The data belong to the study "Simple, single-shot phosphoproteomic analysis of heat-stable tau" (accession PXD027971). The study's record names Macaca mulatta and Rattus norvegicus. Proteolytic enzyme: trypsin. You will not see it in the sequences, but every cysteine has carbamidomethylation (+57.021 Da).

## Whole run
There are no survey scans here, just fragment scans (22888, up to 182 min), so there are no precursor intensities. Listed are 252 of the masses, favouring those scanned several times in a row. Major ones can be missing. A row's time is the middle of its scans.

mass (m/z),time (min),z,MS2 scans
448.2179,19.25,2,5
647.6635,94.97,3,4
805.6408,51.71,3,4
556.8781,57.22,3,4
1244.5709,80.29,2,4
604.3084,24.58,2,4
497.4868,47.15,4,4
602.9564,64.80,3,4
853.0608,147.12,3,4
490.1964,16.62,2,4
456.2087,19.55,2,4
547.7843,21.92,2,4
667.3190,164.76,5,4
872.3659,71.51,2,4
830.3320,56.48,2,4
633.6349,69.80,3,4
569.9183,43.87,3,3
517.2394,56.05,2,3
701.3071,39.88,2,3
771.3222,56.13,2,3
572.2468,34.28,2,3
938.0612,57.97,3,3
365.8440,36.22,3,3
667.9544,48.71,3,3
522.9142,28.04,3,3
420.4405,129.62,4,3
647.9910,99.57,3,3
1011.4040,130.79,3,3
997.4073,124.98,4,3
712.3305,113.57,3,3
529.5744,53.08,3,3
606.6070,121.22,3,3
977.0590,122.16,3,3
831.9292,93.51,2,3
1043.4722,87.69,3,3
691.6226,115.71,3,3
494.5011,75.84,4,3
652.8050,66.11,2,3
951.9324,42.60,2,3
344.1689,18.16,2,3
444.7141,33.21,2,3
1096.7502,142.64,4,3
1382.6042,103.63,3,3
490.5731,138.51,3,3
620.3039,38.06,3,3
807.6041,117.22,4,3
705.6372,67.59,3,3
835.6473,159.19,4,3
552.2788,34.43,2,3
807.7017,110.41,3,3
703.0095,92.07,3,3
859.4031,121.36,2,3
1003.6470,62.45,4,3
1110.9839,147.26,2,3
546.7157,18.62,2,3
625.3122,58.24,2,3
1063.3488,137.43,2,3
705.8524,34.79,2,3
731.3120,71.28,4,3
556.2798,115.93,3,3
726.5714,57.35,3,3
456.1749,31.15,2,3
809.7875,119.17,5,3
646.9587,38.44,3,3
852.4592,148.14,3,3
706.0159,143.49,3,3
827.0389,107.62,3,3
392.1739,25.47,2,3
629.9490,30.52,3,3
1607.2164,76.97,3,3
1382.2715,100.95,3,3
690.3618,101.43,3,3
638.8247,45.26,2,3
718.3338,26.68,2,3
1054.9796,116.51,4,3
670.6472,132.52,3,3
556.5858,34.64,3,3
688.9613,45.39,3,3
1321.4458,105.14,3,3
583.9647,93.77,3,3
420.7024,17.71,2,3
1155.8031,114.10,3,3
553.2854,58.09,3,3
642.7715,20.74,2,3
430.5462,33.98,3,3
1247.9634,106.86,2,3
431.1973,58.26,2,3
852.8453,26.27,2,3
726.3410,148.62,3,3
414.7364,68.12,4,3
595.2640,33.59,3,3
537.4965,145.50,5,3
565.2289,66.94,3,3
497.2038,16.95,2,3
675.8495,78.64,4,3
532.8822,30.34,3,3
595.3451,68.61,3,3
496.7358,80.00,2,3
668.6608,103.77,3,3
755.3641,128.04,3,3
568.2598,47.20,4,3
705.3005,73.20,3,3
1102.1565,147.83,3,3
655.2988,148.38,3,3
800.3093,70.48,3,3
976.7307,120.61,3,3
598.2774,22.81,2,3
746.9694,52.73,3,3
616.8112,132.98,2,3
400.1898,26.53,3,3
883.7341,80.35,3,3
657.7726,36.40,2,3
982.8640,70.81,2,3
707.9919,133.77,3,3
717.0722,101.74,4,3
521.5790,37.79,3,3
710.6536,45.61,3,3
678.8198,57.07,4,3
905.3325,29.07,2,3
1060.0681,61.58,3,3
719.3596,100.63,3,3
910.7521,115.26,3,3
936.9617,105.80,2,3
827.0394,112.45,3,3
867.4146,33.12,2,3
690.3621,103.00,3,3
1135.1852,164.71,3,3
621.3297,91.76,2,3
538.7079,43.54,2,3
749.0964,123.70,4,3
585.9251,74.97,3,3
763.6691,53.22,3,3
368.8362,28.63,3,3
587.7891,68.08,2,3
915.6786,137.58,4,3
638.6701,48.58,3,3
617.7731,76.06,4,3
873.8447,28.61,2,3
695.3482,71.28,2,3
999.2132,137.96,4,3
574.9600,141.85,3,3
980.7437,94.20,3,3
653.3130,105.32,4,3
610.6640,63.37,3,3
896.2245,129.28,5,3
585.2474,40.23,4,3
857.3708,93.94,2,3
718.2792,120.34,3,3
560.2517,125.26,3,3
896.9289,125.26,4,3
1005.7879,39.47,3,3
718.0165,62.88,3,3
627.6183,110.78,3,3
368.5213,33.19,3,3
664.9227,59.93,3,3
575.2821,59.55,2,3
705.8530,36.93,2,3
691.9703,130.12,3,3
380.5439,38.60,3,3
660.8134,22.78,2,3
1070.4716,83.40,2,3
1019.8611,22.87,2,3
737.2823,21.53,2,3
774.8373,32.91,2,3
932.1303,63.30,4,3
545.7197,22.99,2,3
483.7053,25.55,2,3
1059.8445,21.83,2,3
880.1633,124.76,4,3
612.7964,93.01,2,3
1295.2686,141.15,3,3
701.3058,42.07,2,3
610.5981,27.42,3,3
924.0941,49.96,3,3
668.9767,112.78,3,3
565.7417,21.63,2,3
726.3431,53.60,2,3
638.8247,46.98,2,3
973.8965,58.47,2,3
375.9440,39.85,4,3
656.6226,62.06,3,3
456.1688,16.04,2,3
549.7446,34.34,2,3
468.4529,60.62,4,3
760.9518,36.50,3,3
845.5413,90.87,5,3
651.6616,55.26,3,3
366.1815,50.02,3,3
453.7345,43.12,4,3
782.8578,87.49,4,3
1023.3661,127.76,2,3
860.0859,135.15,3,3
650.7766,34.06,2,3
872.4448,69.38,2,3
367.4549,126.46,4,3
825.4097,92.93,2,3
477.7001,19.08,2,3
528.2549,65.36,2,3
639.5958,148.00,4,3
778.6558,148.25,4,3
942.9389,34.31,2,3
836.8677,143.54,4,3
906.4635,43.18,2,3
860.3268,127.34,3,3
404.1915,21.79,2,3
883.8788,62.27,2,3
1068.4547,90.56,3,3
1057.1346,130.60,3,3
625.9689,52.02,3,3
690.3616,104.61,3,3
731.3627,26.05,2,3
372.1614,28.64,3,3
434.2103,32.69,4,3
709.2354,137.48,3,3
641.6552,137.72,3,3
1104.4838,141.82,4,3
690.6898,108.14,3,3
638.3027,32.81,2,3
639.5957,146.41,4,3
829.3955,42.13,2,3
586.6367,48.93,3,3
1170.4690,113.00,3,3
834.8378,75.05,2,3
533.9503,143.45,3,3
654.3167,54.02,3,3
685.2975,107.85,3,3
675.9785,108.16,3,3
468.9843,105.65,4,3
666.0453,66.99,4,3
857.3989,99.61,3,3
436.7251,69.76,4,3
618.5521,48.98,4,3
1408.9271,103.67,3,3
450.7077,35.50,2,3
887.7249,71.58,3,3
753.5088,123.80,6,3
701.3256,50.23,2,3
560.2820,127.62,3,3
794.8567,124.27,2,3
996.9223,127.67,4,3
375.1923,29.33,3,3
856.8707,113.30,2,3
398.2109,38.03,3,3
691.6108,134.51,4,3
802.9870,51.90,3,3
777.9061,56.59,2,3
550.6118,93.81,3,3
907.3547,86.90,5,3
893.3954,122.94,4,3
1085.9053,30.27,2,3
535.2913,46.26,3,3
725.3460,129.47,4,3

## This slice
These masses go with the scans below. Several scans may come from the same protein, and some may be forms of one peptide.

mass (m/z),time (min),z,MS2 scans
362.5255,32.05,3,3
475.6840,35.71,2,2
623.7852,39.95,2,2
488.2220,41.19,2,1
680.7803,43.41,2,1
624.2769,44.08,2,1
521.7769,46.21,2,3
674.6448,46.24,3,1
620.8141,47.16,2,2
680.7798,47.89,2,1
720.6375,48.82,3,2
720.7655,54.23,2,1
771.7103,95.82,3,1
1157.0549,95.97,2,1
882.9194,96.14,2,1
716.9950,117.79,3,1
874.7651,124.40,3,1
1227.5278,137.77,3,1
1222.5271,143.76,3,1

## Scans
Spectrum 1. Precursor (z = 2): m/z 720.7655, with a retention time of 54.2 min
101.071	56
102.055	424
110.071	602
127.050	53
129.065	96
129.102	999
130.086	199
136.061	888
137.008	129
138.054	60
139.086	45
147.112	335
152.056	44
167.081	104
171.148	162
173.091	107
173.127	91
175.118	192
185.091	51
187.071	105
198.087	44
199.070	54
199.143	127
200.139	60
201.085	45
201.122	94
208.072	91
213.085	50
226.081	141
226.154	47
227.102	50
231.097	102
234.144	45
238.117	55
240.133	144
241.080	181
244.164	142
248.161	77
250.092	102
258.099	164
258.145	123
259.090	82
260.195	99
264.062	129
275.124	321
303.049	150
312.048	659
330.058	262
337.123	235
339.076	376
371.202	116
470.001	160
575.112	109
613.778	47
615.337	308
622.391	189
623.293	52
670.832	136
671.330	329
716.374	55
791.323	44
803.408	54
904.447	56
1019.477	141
Fragment assignments: {"147.112": "y1", "260.195": "y2", "615.337": "y5", "716.374": "y6", "803.408": "y7", "904.447": "y8", "1019.477": "y9", "129.102": "y1-H2O", "130.086": "y1-NH3", "102.055": "imm E"}
Candidate peptides:
  S[+79.9663]S[+79.9663]SDTSTPEELK - 0.50
  S[+79.9663]SS[+79.9663]DTSTPEELK - 0.30
  SS[+79.9663]S[+79.9663]DTSTPEELK - 0.10
Same sequence; the site is what is uncertain.

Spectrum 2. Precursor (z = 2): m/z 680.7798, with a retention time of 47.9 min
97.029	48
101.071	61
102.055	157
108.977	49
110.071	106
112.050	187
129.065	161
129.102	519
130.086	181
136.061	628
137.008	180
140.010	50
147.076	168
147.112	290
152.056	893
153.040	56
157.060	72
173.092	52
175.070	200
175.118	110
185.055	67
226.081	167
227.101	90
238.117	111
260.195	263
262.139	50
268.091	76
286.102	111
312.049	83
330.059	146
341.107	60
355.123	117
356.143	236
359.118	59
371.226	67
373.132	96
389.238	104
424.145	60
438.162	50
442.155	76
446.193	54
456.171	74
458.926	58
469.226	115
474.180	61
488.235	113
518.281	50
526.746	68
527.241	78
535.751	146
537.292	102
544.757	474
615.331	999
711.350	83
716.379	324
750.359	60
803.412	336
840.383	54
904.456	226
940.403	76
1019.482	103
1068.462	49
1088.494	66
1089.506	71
Fragment assignments: {"147.112": "y1", "260.195": "y2", "389.238": "y3", "518.281": "y4", "615.331": "y5", "716.379": "y6", "803.412": "y7", "904.456": "y8", "1019.482": "y9", "175.070": "b2", "129.102": "y1-H2O", "130.086": "y1-NH3", "371.226": "y3-H2O", "1088.494": "y10-H3PO4", "544.757": "y10-H3PO4++", "157.060": "b2-H2O", "359.118": "b4-H3PO4", "147.076": "a2", "356.143": "PEE internal", "469.226": "PEEL internal", "102.055": "imm E", "1089.506": "y10-H3PO4 isotope"}
Candidate peptides:
  SSS[+79.9663]DTSTPEELK - 0.95

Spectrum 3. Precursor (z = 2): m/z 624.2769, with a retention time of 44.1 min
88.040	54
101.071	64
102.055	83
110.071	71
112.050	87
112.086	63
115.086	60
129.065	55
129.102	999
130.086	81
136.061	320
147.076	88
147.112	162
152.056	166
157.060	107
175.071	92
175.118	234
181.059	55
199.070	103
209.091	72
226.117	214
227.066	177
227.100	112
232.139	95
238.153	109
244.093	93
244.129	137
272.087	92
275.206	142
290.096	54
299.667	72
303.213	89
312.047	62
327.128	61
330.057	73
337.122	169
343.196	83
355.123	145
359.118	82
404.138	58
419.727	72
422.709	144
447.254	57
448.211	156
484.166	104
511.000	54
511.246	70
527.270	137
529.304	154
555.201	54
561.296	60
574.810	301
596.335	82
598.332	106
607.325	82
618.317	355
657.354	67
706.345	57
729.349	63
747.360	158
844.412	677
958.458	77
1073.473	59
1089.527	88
Fragment assignments: {"175.118": "y1", "232.139": "y2", "448.211": "y4", "561.296": "y5", "618.317": "y6", "747.360": "y7", "844.412": "y8", "422.709": "y8++", "958.458": "y9", "1073.473": "y10", "175.071": "b2", "290.096": "b3", "404.138": "b4", "729.349": "y7-H2O", "157.060": "b2-H2O", "272.087": "b3-H2O", "484.166": "b5-NH3", "147.076": "a2", "327.128": "DNP internal", "88.040": "imm D", "102.055": "imm E", "112.086": "imm R-NH3"}
Candidate peptides:
  SSDNPQ[+0.9840]GLSEGR - 0.99

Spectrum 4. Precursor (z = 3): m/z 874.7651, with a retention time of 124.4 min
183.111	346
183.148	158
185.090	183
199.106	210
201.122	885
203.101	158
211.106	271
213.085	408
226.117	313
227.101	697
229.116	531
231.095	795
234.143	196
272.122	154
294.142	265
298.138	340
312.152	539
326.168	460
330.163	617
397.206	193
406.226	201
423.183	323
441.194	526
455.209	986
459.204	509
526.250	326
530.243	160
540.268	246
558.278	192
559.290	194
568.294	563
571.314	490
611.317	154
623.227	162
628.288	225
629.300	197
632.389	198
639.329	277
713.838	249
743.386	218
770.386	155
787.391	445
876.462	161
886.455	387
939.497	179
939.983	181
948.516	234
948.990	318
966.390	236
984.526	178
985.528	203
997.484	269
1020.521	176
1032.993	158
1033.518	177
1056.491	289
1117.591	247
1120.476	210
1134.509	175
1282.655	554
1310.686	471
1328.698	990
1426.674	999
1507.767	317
Fragment assignments: {"234.143": "y2", "406.226": "y4", "632.389": "y6", "876.462": "y8", "1426.674": "y13", "713.838": "y13++", "770.386": "y14++", "997.484": "y18++", "1032.993": "y19++", "229.116": "b2", "330.163": "b3", "459.204": "b4", "558.278": "b5", "629.300": "b6", "1328.698": "y13-H3PO4", "211.106": "b2-H2O", "312.152": "b3-H2O", "441.194": "b4-H2O", "540.268": "b5-H2O", "201.122": "a2", "298.138": "APE internal", "326.168": "PEV internal", "397.206": "EVAP internal", "455.209": "PEVE internal", "568.294": "PEVEI internal"}
Candidate peptides:
  EVTEVAPEVEIPSS[+79.9663]AKEDLLTASK - 0.65
  EVTEVAPEVEIPS[+79.9663]SAKEDLLTASK - 0.25
Same sequence; the site is what is uncertain.

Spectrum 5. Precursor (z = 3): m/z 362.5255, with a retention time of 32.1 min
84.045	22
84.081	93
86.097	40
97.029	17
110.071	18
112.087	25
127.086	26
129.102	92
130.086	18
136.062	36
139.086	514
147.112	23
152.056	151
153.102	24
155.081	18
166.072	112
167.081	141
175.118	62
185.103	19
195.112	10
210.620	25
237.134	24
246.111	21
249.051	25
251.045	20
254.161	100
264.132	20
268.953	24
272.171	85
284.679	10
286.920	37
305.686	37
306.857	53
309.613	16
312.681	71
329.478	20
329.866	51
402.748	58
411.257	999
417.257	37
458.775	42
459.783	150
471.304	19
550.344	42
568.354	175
Fragment assignments: {"175.118": "y1", "272.171": "y2", "471.304": "y4", "568.354": "y5", "284.679": "y5++", "411.257": "y7++", "459.783": "y8++", "306.857": "y8+++", "254.161": "y2-H2O", "402.748": "y7-NH3++", "167.081": "b2-H3PO4", "264.132": "b3-H3PO4", "210.620": "b4-H3PO4++", "329.866": "precursor-H3PO4+++", "195.112": "PP internal", "550.344": "PRPAK internal", "84.081": "imm K-NH3", "112.087": "imm R-NH3"}
Candidate peptides:
  S[+79.9663]PPRPAKPR - 0.99

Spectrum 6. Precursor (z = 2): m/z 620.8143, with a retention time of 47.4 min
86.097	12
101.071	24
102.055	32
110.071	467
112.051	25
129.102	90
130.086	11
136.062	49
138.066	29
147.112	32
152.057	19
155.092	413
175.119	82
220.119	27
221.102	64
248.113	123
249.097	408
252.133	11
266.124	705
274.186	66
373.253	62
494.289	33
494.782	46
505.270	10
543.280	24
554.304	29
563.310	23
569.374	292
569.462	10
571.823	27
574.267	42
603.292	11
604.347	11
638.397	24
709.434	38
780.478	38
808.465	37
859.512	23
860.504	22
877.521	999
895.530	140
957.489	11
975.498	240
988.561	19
Fragment assignments: {"175.119": "y1", "274.186": "y2", "373.253": "y3", "569.374": "y5", "975.498": "y9", "266.124": "b2", "638.397": "y6-H3PO4", "709.434": "y7-H3PO4", "877.521": "y9-H3PO4", "957.489": "y9-H2O", "543.280": "y10-H2O++", "248.113": "b2-H2O", "249.097": "b2-NH3", "574.267": "b6-H3PO4", "571.823": "precursor-H3PO4++", "101.071": "imm Q", "110.071": "imm H"}
Candidate peptides:
  HQPAAS[+79.9663]PVVVR - 0.99

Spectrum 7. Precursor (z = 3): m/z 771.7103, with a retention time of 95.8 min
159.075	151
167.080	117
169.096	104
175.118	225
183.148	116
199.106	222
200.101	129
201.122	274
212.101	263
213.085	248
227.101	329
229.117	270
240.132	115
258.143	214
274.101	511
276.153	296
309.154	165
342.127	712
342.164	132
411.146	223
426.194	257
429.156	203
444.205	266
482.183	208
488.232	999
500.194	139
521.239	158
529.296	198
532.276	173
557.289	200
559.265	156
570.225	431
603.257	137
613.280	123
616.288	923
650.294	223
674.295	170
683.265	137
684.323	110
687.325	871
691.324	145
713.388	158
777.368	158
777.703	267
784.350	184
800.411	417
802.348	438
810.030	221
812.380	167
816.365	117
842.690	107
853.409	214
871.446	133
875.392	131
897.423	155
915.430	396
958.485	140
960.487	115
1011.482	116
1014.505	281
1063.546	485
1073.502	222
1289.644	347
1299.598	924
Fragment assignments: {"276.153": "y2", "488.232": "y4", "559.265": "y5", "616.288": "y6", "687.325": "y7", "800.411": "y8", "871.446": "y9", "958.485": "y10", "1073.502": "y11", "1299.598": "y13", "229.117": "b2", "603.257": "b6", "674.295": "b7", "802.348": "b8", "915.430": "b9", "1014.505": "b10", "258.143": "y2-H2O", "691.324": "y14-NH3++", "784.350": "b8-H2O", "897.423": "b9-H2O", "201.122": "a2", "159.075": "SA internal", "169.096": "AP internal", "199.106": "PE-CO internal", "200.101": "AQ internal", "213.085": "PD internal", "227.101": "PE internal", "274.101": "DSA internal", "342.127": "PED internal", "429.156": "PEDS internal", "500.194": "PEDSA internal", "613.280": "PEDSAL internal"}
Candidate peptides:
  VESSAEAQIVPEDSALAGAPDEK - 0.99

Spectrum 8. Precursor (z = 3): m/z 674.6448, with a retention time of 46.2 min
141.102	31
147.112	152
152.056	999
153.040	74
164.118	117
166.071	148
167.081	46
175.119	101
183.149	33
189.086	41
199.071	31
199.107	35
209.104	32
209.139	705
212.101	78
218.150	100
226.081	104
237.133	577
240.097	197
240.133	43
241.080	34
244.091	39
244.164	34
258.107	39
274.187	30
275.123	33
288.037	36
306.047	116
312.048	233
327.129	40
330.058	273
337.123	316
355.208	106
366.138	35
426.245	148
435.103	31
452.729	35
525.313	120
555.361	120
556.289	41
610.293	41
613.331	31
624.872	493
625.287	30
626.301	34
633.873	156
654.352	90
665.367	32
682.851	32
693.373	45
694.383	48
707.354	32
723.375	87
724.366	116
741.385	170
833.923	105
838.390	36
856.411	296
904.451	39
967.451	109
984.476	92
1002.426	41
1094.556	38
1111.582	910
Fragment assignments: {"147.112": "y1", "218.150": "y2", "355.208": "y3", "426.245": "y4", "525.313": "y5", "654.352": "y6", "741.385": "y7", "856.411": "y8", "984.476": "y9", "258.107": "b2", "723.375": "y7-H2O", "724.366": "y7-NH3", "967.451": "y9-NH3", "626.301": "y12-H3PO4++", "833.923": "y16-H3PO4++", "240.097": "b2-H2O", "241.080": "b2-NH3", "327.129": "b3-H2O"}
Candidate peptides:
  EQSSKLS[+79.9663]PTQDSEVAHAK - 0.95

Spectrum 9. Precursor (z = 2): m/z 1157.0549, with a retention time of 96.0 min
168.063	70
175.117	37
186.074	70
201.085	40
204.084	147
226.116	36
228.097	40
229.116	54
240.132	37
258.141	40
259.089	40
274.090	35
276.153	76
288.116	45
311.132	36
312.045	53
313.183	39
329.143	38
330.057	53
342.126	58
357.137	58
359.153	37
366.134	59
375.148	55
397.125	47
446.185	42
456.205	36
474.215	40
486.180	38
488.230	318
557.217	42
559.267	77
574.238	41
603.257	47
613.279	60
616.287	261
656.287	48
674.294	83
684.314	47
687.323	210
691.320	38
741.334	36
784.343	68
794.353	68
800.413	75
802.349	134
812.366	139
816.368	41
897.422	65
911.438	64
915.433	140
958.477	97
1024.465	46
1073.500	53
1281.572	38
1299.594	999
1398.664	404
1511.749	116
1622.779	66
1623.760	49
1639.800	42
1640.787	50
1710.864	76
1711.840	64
The same neutral mass as scan 7, in a different charge state and at about the same time. Recurring here: that scan's y4, y5, y6, y7, y8, y10, y11 and y13.
Fragment assignments: {"276.153": "y2", "488.230": "y4", "559.267": "y5", "616.287": "y6", "687.323": "y7", "800.413": "y8", "958.477": "y10", "1073.500": "y11", "1299.594": "y13", "1398.664": "y14", "1511.749": "y15", "1639.800": "y16", "229.116": "b2", "474.215": "b5", "603.257": "b6", "674.294": "b7", "802.349": "b8", "915.433": "b9", "258.141": "y2-H2O", "691.320": "y14-NH3++", "1622.779": "y16-NH3", "911.438": "y18-H2O++", "456.205": "b5-H2O", "656.287": "b7-H2O", "784.343": "b8-H2O", "897.422": "b9-H2O", "201.085": "AE internal", "226.116": "GAP internal", "288.116": "SAE internal", "311.132": "EAQ-H2O internal", "313.183": "AQI internal", "329.143": "EAQ internal", "342.126": "PED internal", "359.153": "SAEA internal", "375.148": "ESSA internal", "613.279": "PEDSAL internal"}
Candidate peptides:
  VESSAEAQIVPEDSALAGAPDEK - 0.99

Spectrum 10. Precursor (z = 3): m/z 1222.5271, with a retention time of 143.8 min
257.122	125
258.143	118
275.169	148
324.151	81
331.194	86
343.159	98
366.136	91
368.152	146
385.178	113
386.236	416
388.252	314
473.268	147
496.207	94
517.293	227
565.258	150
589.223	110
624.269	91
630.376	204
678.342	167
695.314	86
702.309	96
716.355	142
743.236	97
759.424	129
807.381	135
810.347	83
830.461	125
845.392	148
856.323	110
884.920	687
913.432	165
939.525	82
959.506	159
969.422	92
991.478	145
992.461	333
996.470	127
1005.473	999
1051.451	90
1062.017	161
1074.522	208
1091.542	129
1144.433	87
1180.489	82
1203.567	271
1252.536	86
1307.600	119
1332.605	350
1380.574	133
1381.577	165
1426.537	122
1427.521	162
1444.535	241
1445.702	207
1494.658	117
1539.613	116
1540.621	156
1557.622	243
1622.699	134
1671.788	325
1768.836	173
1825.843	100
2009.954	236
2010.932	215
Fragment assignments: {"275.169": "y2", "388.252": "y3", "517.293": "y4", "630.376": "y5", "759.424": "y6", "830.461": "y7", "959.506": "y8", "1074.522": "y9", "1203.567": "y10", "1332.605": "y11", "1445.702": "y12", "1671.788": "y14", "1768.836": "y15", "884.920": "y15++", "1825.843": "y16", "913.432": "y16++", "2009.954": "y18", "1005.473": "y18++", "1062.017": "y19++", "343.159": "b3", "589.223": "b5", "702.309": "b6", "258.143": "y2-NH3", "996.470": "y18-H2O++", "1144.433": "b10-H3PO4", "1444.535": "b14-H3PO4", "1557.622": "b15-H3PO4", "324.151": "PPE internal", "565.258": "PSGPPE internal"}
Candidate peptides:
  VENMDIS[+79.9663]DEEDGGALPSGPPELEEDEAELELQK isolated at M+1 - 0.99

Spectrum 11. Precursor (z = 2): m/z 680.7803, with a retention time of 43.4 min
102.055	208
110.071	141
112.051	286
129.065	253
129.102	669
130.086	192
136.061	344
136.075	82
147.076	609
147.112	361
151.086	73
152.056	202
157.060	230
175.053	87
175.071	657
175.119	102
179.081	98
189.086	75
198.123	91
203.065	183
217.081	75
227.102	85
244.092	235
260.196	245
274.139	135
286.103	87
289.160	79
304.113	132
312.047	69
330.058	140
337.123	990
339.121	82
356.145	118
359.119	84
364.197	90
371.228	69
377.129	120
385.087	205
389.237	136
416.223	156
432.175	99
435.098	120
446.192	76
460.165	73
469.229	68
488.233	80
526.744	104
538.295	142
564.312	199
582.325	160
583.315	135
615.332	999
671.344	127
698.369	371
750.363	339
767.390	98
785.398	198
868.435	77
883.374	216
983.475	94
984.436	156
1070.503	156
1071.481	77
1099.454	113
Same precursor as scan 2, but 4 min earlier. A modification may sit on another residue here, which would move the fragments between the two sites. Shared peaks include scan 2's b2, y1, y2, y3 and y5.
Fragment assignments: {"147.112": "y1", "260.196": "y2", "389.237": "y3", "615.332": "y5", "883.374": "y7", "1099.454": "y9", "175.071": "b2", "377.129": "b4", "129.102": "y1-H2O", "130.086": "y1-NH3", "371.228": "y3-H2O", "698.369": "y6-H3PO4", "785.398": "y7-H3PO4", "157.060": "b2-H2O", "244.092": "b3-H2O", "359.119": "b4-H2O", "460.165": "b5-H2O", "147.076": "a2", "189.086": "TS internal", "203.065": "SD internal", "217.081": "DT internal", "227.102": "PE internal", "286.103": "SDT-H2O internal", "304.113": "SDT internal", "356.145": "PEE internal", "469.229": "PEEL internal", "102.055": "imm E"}
Candidate peptides:
  SSSDTST[+79.9663]PEELK - 0.95

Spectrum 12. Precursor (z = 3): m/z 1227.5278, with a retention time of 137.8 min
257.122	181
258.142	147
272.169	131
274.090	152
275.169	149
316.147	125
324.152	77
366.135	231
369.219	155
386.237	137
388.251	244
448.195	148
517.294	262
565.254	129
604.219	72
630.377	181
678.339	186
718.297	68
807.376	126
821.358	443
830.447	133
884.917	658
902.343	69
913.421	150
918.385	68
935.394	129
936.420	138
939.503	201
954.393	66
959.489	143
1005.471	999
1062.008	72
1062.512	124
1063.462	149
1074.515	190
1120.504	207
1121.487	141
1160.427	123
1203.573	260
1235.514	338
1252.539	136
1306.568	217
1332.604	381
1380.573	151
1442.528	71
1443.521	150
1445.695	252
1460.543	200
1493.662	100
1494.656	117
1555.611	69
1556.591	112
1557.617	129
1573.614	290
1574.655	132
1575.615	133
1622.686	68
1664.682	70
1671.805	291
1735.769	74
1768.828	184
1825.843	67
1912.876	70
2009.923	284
Fragment assignments: {"275.169": "y2", "388.251": "y3", "517.294": "y4", "630.377": "y5", "830.447": "y7", "959.489": "y8", "1074.515": "y9", "1203.573": "y10", "1332.604": "y11", "1445.695": "y12", "1671.805": "y14", "1768.828": "y15", "884.917": "y15++", "1825.843": "y16", "913.421": "y16++", "1912.876": "y17", "2009.923": "y18", "1005.471": "y18++", "1062.008": "y19++", "718.297": "b6", "258.142": "y2-NH3", "902.343": "b8-H3PO4", "1160.427": "b10-H3PO4", "1460.543": "b14-H3PO4", "1573.614": "b15-H3PO4", "324.152": "PPE internal", "565.254": "PSGPPE internal", "1062.512": "y19++ isotope"}
Candidate peptides:
  VENM[+15.9949]DIS[+79.9663]DEEDGGALPSGPPELEEDEAELELQK - 0.99

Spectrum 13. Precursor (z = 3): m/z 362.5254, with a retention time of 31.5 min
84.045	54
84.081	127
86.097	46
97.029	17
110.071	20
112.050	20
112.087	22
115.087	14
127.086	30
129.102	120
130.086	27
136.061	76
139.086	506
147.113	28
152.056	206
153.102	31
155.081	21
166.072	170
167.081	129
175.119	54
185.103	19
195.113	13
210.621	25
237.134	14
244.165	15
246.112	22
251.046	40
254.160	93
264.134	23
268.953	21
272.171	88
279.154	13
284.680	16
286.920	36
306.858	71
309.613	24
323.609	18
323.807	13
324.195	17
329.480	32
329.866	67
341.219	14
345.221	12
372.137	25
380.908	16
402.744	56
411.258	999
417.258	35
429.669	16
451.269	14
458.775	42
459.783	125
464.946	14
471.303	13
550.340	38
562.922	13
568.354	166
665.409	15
Same precursor as scan 5. The peaks in common include that scan's y1, y2, y4, y5, y5++, y7++, y8++ and y8+++.
Fragment assignments: {"175.119": "y1", "272.171": "y2", "471.303": "y4", "568.354": "y5", "284.680": "y5++", "411.258": "y7++", "459.783": "y8++", "306.858": "y8+++", "254.160": "y2-H2O", "402.744": "y7-NH3++", "451.269": "y8-NH3++", "167.081": "b2-H3PO4", "264.134": "b3-H3PO4", "210.621": "b4-H3PO4++", "329.866": "precursor-H3PO4+++", "195.113": "PP internal", "550.340": "PRPAK internal", "84.081": "imm K-NH3", "112.087": "imm R-NH3"}
Candidate peptides:
  S[+79.9663]PPRPAKPR - 0.99

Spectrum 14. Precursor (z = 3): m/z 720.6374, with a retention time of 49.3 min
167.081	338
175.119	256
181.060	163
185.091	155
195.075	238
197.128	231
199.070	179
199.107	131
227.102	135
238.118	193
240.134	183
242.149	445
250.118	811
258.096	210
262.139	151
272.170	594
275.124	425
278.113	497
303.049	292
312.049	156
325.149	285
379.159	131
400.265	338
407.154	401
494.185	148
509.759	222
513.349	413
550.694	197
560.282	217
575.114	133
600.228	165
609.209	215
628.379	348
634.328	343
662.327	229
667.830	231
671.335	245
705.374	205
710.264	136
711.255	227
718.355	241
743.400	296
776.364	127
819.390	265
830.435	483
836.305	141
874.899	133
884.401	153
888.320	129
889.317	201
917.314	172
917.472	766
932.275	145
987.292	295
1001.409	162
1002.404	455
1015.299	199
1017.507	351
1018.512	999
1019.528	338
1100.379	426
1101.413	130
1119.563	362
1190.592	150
Fragment assignments: {"175.119": "y1", "272.170": "y2", "400.265": "y3", "513.349": "y4", "628.379": "y5", "743.400": "y6", "830.435": "y7", "917.472": "y8", "1018.512": "y9", "509.759": "y9++", "1119.563": "y10", "560.282": "y10++", "1190.592": "y11", "667.830": "y13++", "718.355": "y14++", "819.390": "y16++", "874.899": "y17-H2O++", "199.070": "b2-H3PO4"}
Candidate peptides:
  ES[+79.9663]PESDTGSATTSSDDIKPR - 0.80
  ESPES[+79.9663]DTGSATTSSDDIKPR - 0.15
Same sequence; the site is what is uncertain.

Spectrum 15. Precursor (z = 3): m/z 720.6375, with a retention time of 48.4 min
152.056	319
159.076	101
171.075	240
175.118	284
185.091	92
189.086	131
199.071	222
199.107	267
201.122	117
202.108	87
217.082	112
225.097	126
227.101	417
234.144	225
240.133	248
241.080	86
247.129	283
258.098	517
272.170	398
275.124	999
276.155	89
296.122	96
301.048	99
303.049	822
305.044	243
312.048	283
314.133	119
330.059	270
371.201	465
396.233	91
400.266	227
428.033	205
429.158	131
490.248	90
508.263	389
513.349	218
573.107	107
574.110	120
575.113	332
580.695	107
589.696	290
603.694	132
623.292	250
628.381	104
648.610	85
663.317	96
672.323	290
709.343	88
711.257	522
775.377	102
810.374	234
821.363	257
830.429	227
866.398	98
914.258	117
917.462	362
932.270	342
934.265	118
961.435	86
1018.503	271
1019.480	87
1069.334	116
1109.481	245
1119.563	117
Fragment assignments: {"175.118": "y1", "272.170": "y2", "400.266": "y3", "513.349": "y4", "628.381": "y5", "830.429": "y7", "917.462": "y8", "1018.503": "y9", "1119.563": "y10", "648.610": "y18+++", "217.082": "b2", "314.133": "b3", "709.343": "y14-H3PO4++", "810.374": "y16-H3PO4++", "199.071": "b2-H2O", "296.122": "b3-H2O", "189.086": "a2", "429.158": "PESD internal"}
Candidate peptides:
  ESPESDTGS[+79.9663]ATTSSDDIKPR - 0.45
  ESPESDT[+79.9663]GSATTSSDDIKPR - 0.40
  ESPES[+79.9663]DTGSATTSSDDIKPR - 0.10
Same sequence; the site is what is uncertain.

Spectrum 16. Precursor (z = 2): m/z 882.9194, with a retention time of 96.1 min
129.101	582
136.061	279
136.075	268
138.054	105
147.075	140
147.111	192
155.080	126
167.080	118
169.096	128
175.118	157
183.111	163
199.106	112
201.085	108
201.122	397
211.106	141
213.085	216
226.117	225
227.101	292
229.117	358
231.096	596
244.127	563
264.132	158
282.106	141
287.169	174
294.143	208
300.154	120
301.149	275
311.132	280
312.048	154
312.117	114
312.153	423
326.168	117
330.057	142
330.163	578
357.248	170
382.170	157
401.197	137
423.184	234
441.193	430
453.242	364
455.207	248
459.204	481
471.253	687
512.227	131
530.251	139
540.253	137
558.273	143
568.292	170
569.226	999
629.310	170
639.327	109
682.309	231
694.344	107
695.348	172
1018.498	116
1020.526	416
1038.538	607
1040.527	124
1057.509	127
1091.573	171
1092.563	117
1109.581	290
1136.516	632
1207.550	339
Fragment assignments: {"147.111": "y1", "569.226": "y5", "682.309": "y6", "1136.516": "y10", "1207.550": "y11", "229.117": "b2", "330.163": "b3", "459.204": "b4", "558.273": "b5", "629.310": "b6", "129.101": "y1-H2O", "287.169": "y3-H3PO4", "471.253": "y5-H3PO4", "1038.538": "y10-H3PO4", "1109.581": "y11-H3PO4", "211.106": "b2-H2O", "312.153": "b3-H2O", "441.193": "b4-H2O", "201.122": "a2", "169.096": "AP internal", "199.106": "PE-CO internal", "213.085": "TE-H2O internal", "227.101": "PE internal", "231.096": "TE internal", "300.154": "EVA internal", "326.168": "PEV internal", "401.197": "TEVA internal", "455.207": "PEVE internal", "568.292": "PEVEI internal"}
Candidate peptides:
  EVTEVAPEVEIPSS[+79.9663]AK - 0.80
  EVTEVAPEVEIPS[+79.9663]SAK - 0.15
Same sequence; the site is what is uncertain.

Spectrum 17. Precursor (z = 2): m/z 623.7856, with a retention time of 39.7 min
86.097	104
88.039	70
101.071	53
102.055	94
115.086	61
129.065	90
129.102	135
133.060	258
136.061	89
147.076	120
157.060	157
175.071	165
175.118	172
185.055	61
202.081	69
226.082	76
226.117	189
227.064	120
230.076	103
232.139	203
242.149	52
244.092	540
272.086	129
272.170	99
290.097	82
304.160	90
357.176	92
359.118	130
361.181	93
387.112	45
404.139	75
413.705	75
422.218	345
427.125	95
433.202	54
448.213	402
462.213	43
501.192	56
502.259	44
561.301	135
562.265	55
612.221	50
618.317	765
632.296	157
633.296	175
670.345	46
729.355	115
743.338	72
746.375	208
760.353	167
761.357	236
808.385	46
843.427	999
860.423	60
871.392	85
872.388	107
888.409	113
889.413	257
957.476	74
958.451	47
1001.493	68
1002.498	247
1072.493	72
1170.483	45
Against scan 3, the neutral mass is about 0.98 Da lighter. Recurring here: that scan's b2, b3, b4, y1, y2, y4, y5 and y6. Moved by the same mass, divided by the ion's charge: scan 3's y7 to 746.375, y8 to 843.427, y8++ to 422.218, y9 to 957.476, y10 to 1072.493.
Fragment assignments: {"175.118": "y1", "232.139": "y2", "361.181": "y3", "448.213": "y4", "561.301": "y5", "618.317": "y6", "746.375": "y7", "843.427": "y8", "422.218": "y8++", "957.476": "y9", "1072.493": "y10", "175.071": "b2", "290.097": "b3", "404.139": "b4", "501.192": "b5", "729.355": "y7-NH3", "413.705": "y8-NH3++", "157.060": "b2-H2O", "272.086": "b3-H2O", "387.112": "b4-NH3", "612.221": "b6-NH3", "147.076": "a2", "202.081": "DN-CO internal", "226.117": "PQ internal", "230.076": "DN internal", "86.097": "imm L/I", "88.039": "imm D", "101.071": "imm Q", "102.055": "imm E"}
Candidate peptides:
  SSDNPQGLSEGR - 0.99
Another precursor seems to contribute: DQLQQAQEER (2+, m/z 622.80): b2 244.092, y2 304.160, b3 357.176, y3 433.202, y5 632.296, y6 760.353, y7 888.409, y8 1001.493

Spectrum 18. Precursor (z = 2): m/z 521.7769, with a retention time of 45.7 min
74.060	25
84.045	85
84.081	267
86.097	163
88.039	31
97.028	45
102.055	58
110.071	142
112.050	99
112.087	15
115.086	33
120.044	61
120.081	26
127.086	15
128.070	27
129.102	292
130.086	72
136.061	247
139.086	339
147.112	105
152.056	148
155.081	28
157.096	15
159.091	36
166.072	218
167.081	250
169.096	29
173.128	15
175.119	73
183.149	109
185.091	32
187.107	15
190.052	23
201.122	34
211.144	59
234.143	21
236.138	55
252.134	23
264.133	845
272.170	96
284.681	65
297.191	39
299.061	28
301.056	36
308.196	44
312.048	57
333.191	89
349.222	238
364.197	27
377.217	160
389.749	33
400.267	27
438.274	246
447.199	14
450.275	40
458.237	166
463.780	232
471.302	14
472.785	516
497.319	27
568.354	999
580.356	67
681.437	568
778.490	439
Fragment assignments: {"175.119": "y1", "272.170": "y2", "400.267": "y3", "471.302": "y4", "568.354": "y5", "284.681": "y5++", "681.437": "y6", "778.490": "y7", "389.749": "y7++", "438.274": "y8++", "167.081": "b2-H3PO4", "264.133": "b3-H3PO4", "377.217": "b4-H3PO4", "472.785": "precursor-H3PO4++", "169.096": "PA internal", "183.149": "PI-CO internal", "211.144": "PI internal", "297.191": "PAK internal", "308.196": "PPI internal", "84.081": "imm K-NH3", "86.097": "imm L/I", "112.087": "imm R-NH3"}
Candidate peptides:
  S[+79.9663]PPIPAKPR - 0.99

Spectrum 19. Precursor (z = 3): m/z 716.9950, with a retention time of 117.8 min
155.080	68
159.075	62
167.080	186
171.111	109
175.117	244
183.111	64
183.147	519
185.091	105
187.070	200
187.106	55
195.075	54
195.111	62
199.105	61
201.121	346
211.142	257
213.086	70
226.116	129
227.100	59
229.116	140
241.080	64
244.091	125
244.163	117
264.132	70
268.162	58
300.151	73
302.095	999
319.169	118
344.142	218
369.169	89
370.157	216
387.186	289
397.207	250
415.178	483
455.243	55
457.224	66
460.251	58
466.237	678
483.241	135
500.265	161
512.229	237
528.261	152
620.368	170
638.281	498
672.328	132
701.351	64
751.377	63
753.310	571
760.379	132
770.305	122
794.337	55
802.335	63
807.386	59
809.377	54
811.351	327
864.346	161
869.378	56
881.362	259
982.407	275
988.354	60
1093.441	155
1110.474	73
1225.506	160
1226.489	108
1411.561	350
Fragment assignments: {"175.117": "y1", "319.169": "y3", "466.237": "y4", "638.281": "y6", "753.310": "y7", "881.362": "y8", "982.407": "y9", "1110.474": "y10", "1225.506": "y11", "1411.561": "y13", "811.351": "y15++", "187.070": "b2", "302.095": "b3", "415.178": "b4", "528.261": "b5", "864.346": "y8-NH3", "1093.441": "y10-NH3", "159.075": "a2", "387.186": "a4", "500.265": "a5", "171.111": "LG internal", "183.147": "LP-CO internal", "201.121": "DL-CO internal", "211.142": "LP internal", "229.116": "DL internal", "244.091": "DQ internal", "268.162": "PLG internal", "300.151": "LGE internal", "344.142": "DDL internal", "397.207": "PLGE internal", "457.224": "DDLL internal", "512.229": "PLGED internal"}
Candidate peptides:
  ADDLLPLGEDQTQDGDFGSR - 0.99

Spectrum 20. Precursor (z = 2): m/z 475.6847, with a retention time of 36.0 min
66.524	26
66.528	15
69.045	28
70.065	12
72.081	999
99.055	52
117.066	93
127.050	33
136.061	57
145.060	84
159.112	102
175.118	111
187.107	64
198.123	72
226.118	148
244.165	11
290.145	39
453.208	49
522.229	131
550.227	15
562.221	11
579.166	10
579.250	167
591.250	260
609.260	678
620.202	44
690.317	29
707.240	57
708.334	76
Fragment assignments: {"175.118": "y1", "290.145": "y2", "453.208": "y3", "620.202": "y4", "707.240": "y5", "145.060": "b2", "522.229": "y4-H3PO4", "609.260": "y5-H3PO4", "708.334": "y6-H3PO4", "127.050": "b2-H2O", "226.118": "b3-H2O", "117.066": "a2", "159.112": "SV-CO internal", "187.107": "SV internal", "72.081": "imm V"}
Candidate peptides:
  GSVSS[+79.9663]YDR - 0.99

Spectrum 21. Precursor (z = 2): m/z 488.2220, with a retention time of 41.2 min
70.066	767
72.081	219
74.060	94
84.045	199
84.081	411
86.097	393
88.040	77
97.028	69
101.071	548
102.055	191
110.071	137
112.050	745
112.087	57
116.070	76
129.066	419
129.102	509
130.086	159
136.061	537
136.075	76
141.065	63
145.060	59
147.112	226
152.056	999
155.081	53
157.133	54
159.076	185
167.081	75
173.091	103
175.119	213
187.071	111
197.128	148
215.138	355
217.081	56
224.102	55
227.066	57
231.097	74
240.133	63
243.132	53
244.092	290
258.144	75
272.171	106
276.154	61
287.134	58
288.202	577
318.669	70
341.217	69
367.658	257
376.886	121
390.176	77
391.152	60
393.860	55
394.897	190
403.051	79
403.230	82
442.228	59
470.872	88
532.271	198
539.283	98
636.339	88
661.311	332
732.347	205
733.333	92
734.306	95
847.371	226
Fragment assignments: {"175.119": "y1", "288.202": "y2", "403.230": "y3", "532.271": "y4", "661.311": "y5", "732.347": "y6", "847.371": "y7", "129.066": "b2", "244.092": "b3", "101.071": "a2", "84.045": "imm E-H2O", "86.097": "imm L/I", "88.040": "imm D", "102.055": "imm E", "112.087": "imm R-NH3"}
Candidate peptides:
  GADAQ[+0.9840]EDLR - 0.99

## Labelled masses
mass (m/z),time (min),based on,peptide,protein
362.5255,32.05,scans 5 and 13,S[+79.9663]PPRPAKPR,Mobp
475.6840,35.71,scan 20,GSVSS[+79.9663]YDR,PACSIN1
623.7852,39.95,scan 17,SSDNPQGLSEGR,Map2
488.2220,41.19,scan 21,GADAQ[+0.9840]EDLR,PACSIN1
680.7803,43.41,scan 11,SSSDTST[+79.9663]PEELK,C1H1orf146
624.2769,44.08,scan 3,SSDNPQ[+0.9840]GLSEGR,Map2
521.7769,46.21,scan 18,S[+79.9663]PPIPAKPR,Mobp
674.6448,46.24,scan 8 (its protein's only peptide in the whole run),EQSSKLS[+79.9663]PTQDSEVAHAK,Ccdc86 (rests on one peptide)
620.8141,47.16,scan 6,HQPAAS[+79.9663]PVVVR,Mobp
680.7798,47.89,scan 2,SSS[+79.9663]DTSTPEELK,C1H1orf146
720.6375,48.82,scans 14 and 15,ES[+79.9663]PESDTGSATTSSDDIKPR (site uncertain),C1H1orf146
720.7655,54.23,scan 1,S[+79.9663]S[+79.9663]SDTSTPEELK (site uncertain),C1H1orf146
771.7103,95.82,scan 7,VESSAEAQIVPEDSALAGAPDEK,Map2
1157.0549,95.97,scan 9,VESSAEAQIVPEDSALAGAPDEK,Map2
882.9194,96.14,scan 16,EVTEVAPEVEIPSS[+79.9663]AK (site uncertain),Map2
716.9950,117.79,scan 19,ADDLLPLGEDQTQDGDFGSR,Sart1
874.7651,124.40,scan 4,EVTEVAPEVEIPSS[+79.9663]AKEDLLTASK (site uncertain),Map2
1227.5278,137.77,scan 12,VENM[+15.9949]DIS[+79.9663]DEEDGGALPSGPPELEEDEAELELQK,Sart1
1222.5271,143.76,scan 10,VENMDIS[+79.9663]DEEDGGALPSGPPELEEDEAELELQK isolated at M+1,Sart1

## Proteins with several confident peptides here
- Scans 1, 2, 11, 14 and 15: 2 peptides of BTB/POZ domain-containing protein 8 (C1H1orf146, A0A5F8A6B3, Macaca mulatta). These scans cover residues 1417-1436 and 1471-1482 of its 1964 residues.
- Scans 3, 4, 7, 9, 16 and 17: 4 peptides of Microtubule-associated protein (Map2, A0A8I6GHK9, Rattus norvegicus). These scans cover residues 258-292 and 296-319 of its 1990 residues.
- Scans 5, 6, 13 and 18: 3 peptides of Myelin-associated oligodendrocyte basic protein (Mobp, Q63327, Rattus norvegicus). These scans cover residues 80-90 and 98-115 of its 170 residues.
- Scans 10, 12 and 19: 2 peptides of U4/U6.U5 tri-snRNP-associated protein 1 (Sart1, Q5XIW8, Rattus norvegicus). These scans cover residues 420-439 and 475-507 of its 806 residues.
- Scans 20 and 21: 2 peptides of Protein kinase C and casein kinase substrate in neurons protein 1 (PACSIN1, G7MRS0, Macaca mulatta). These scans cover residues 277-285 and 345-352 of its 444 residues.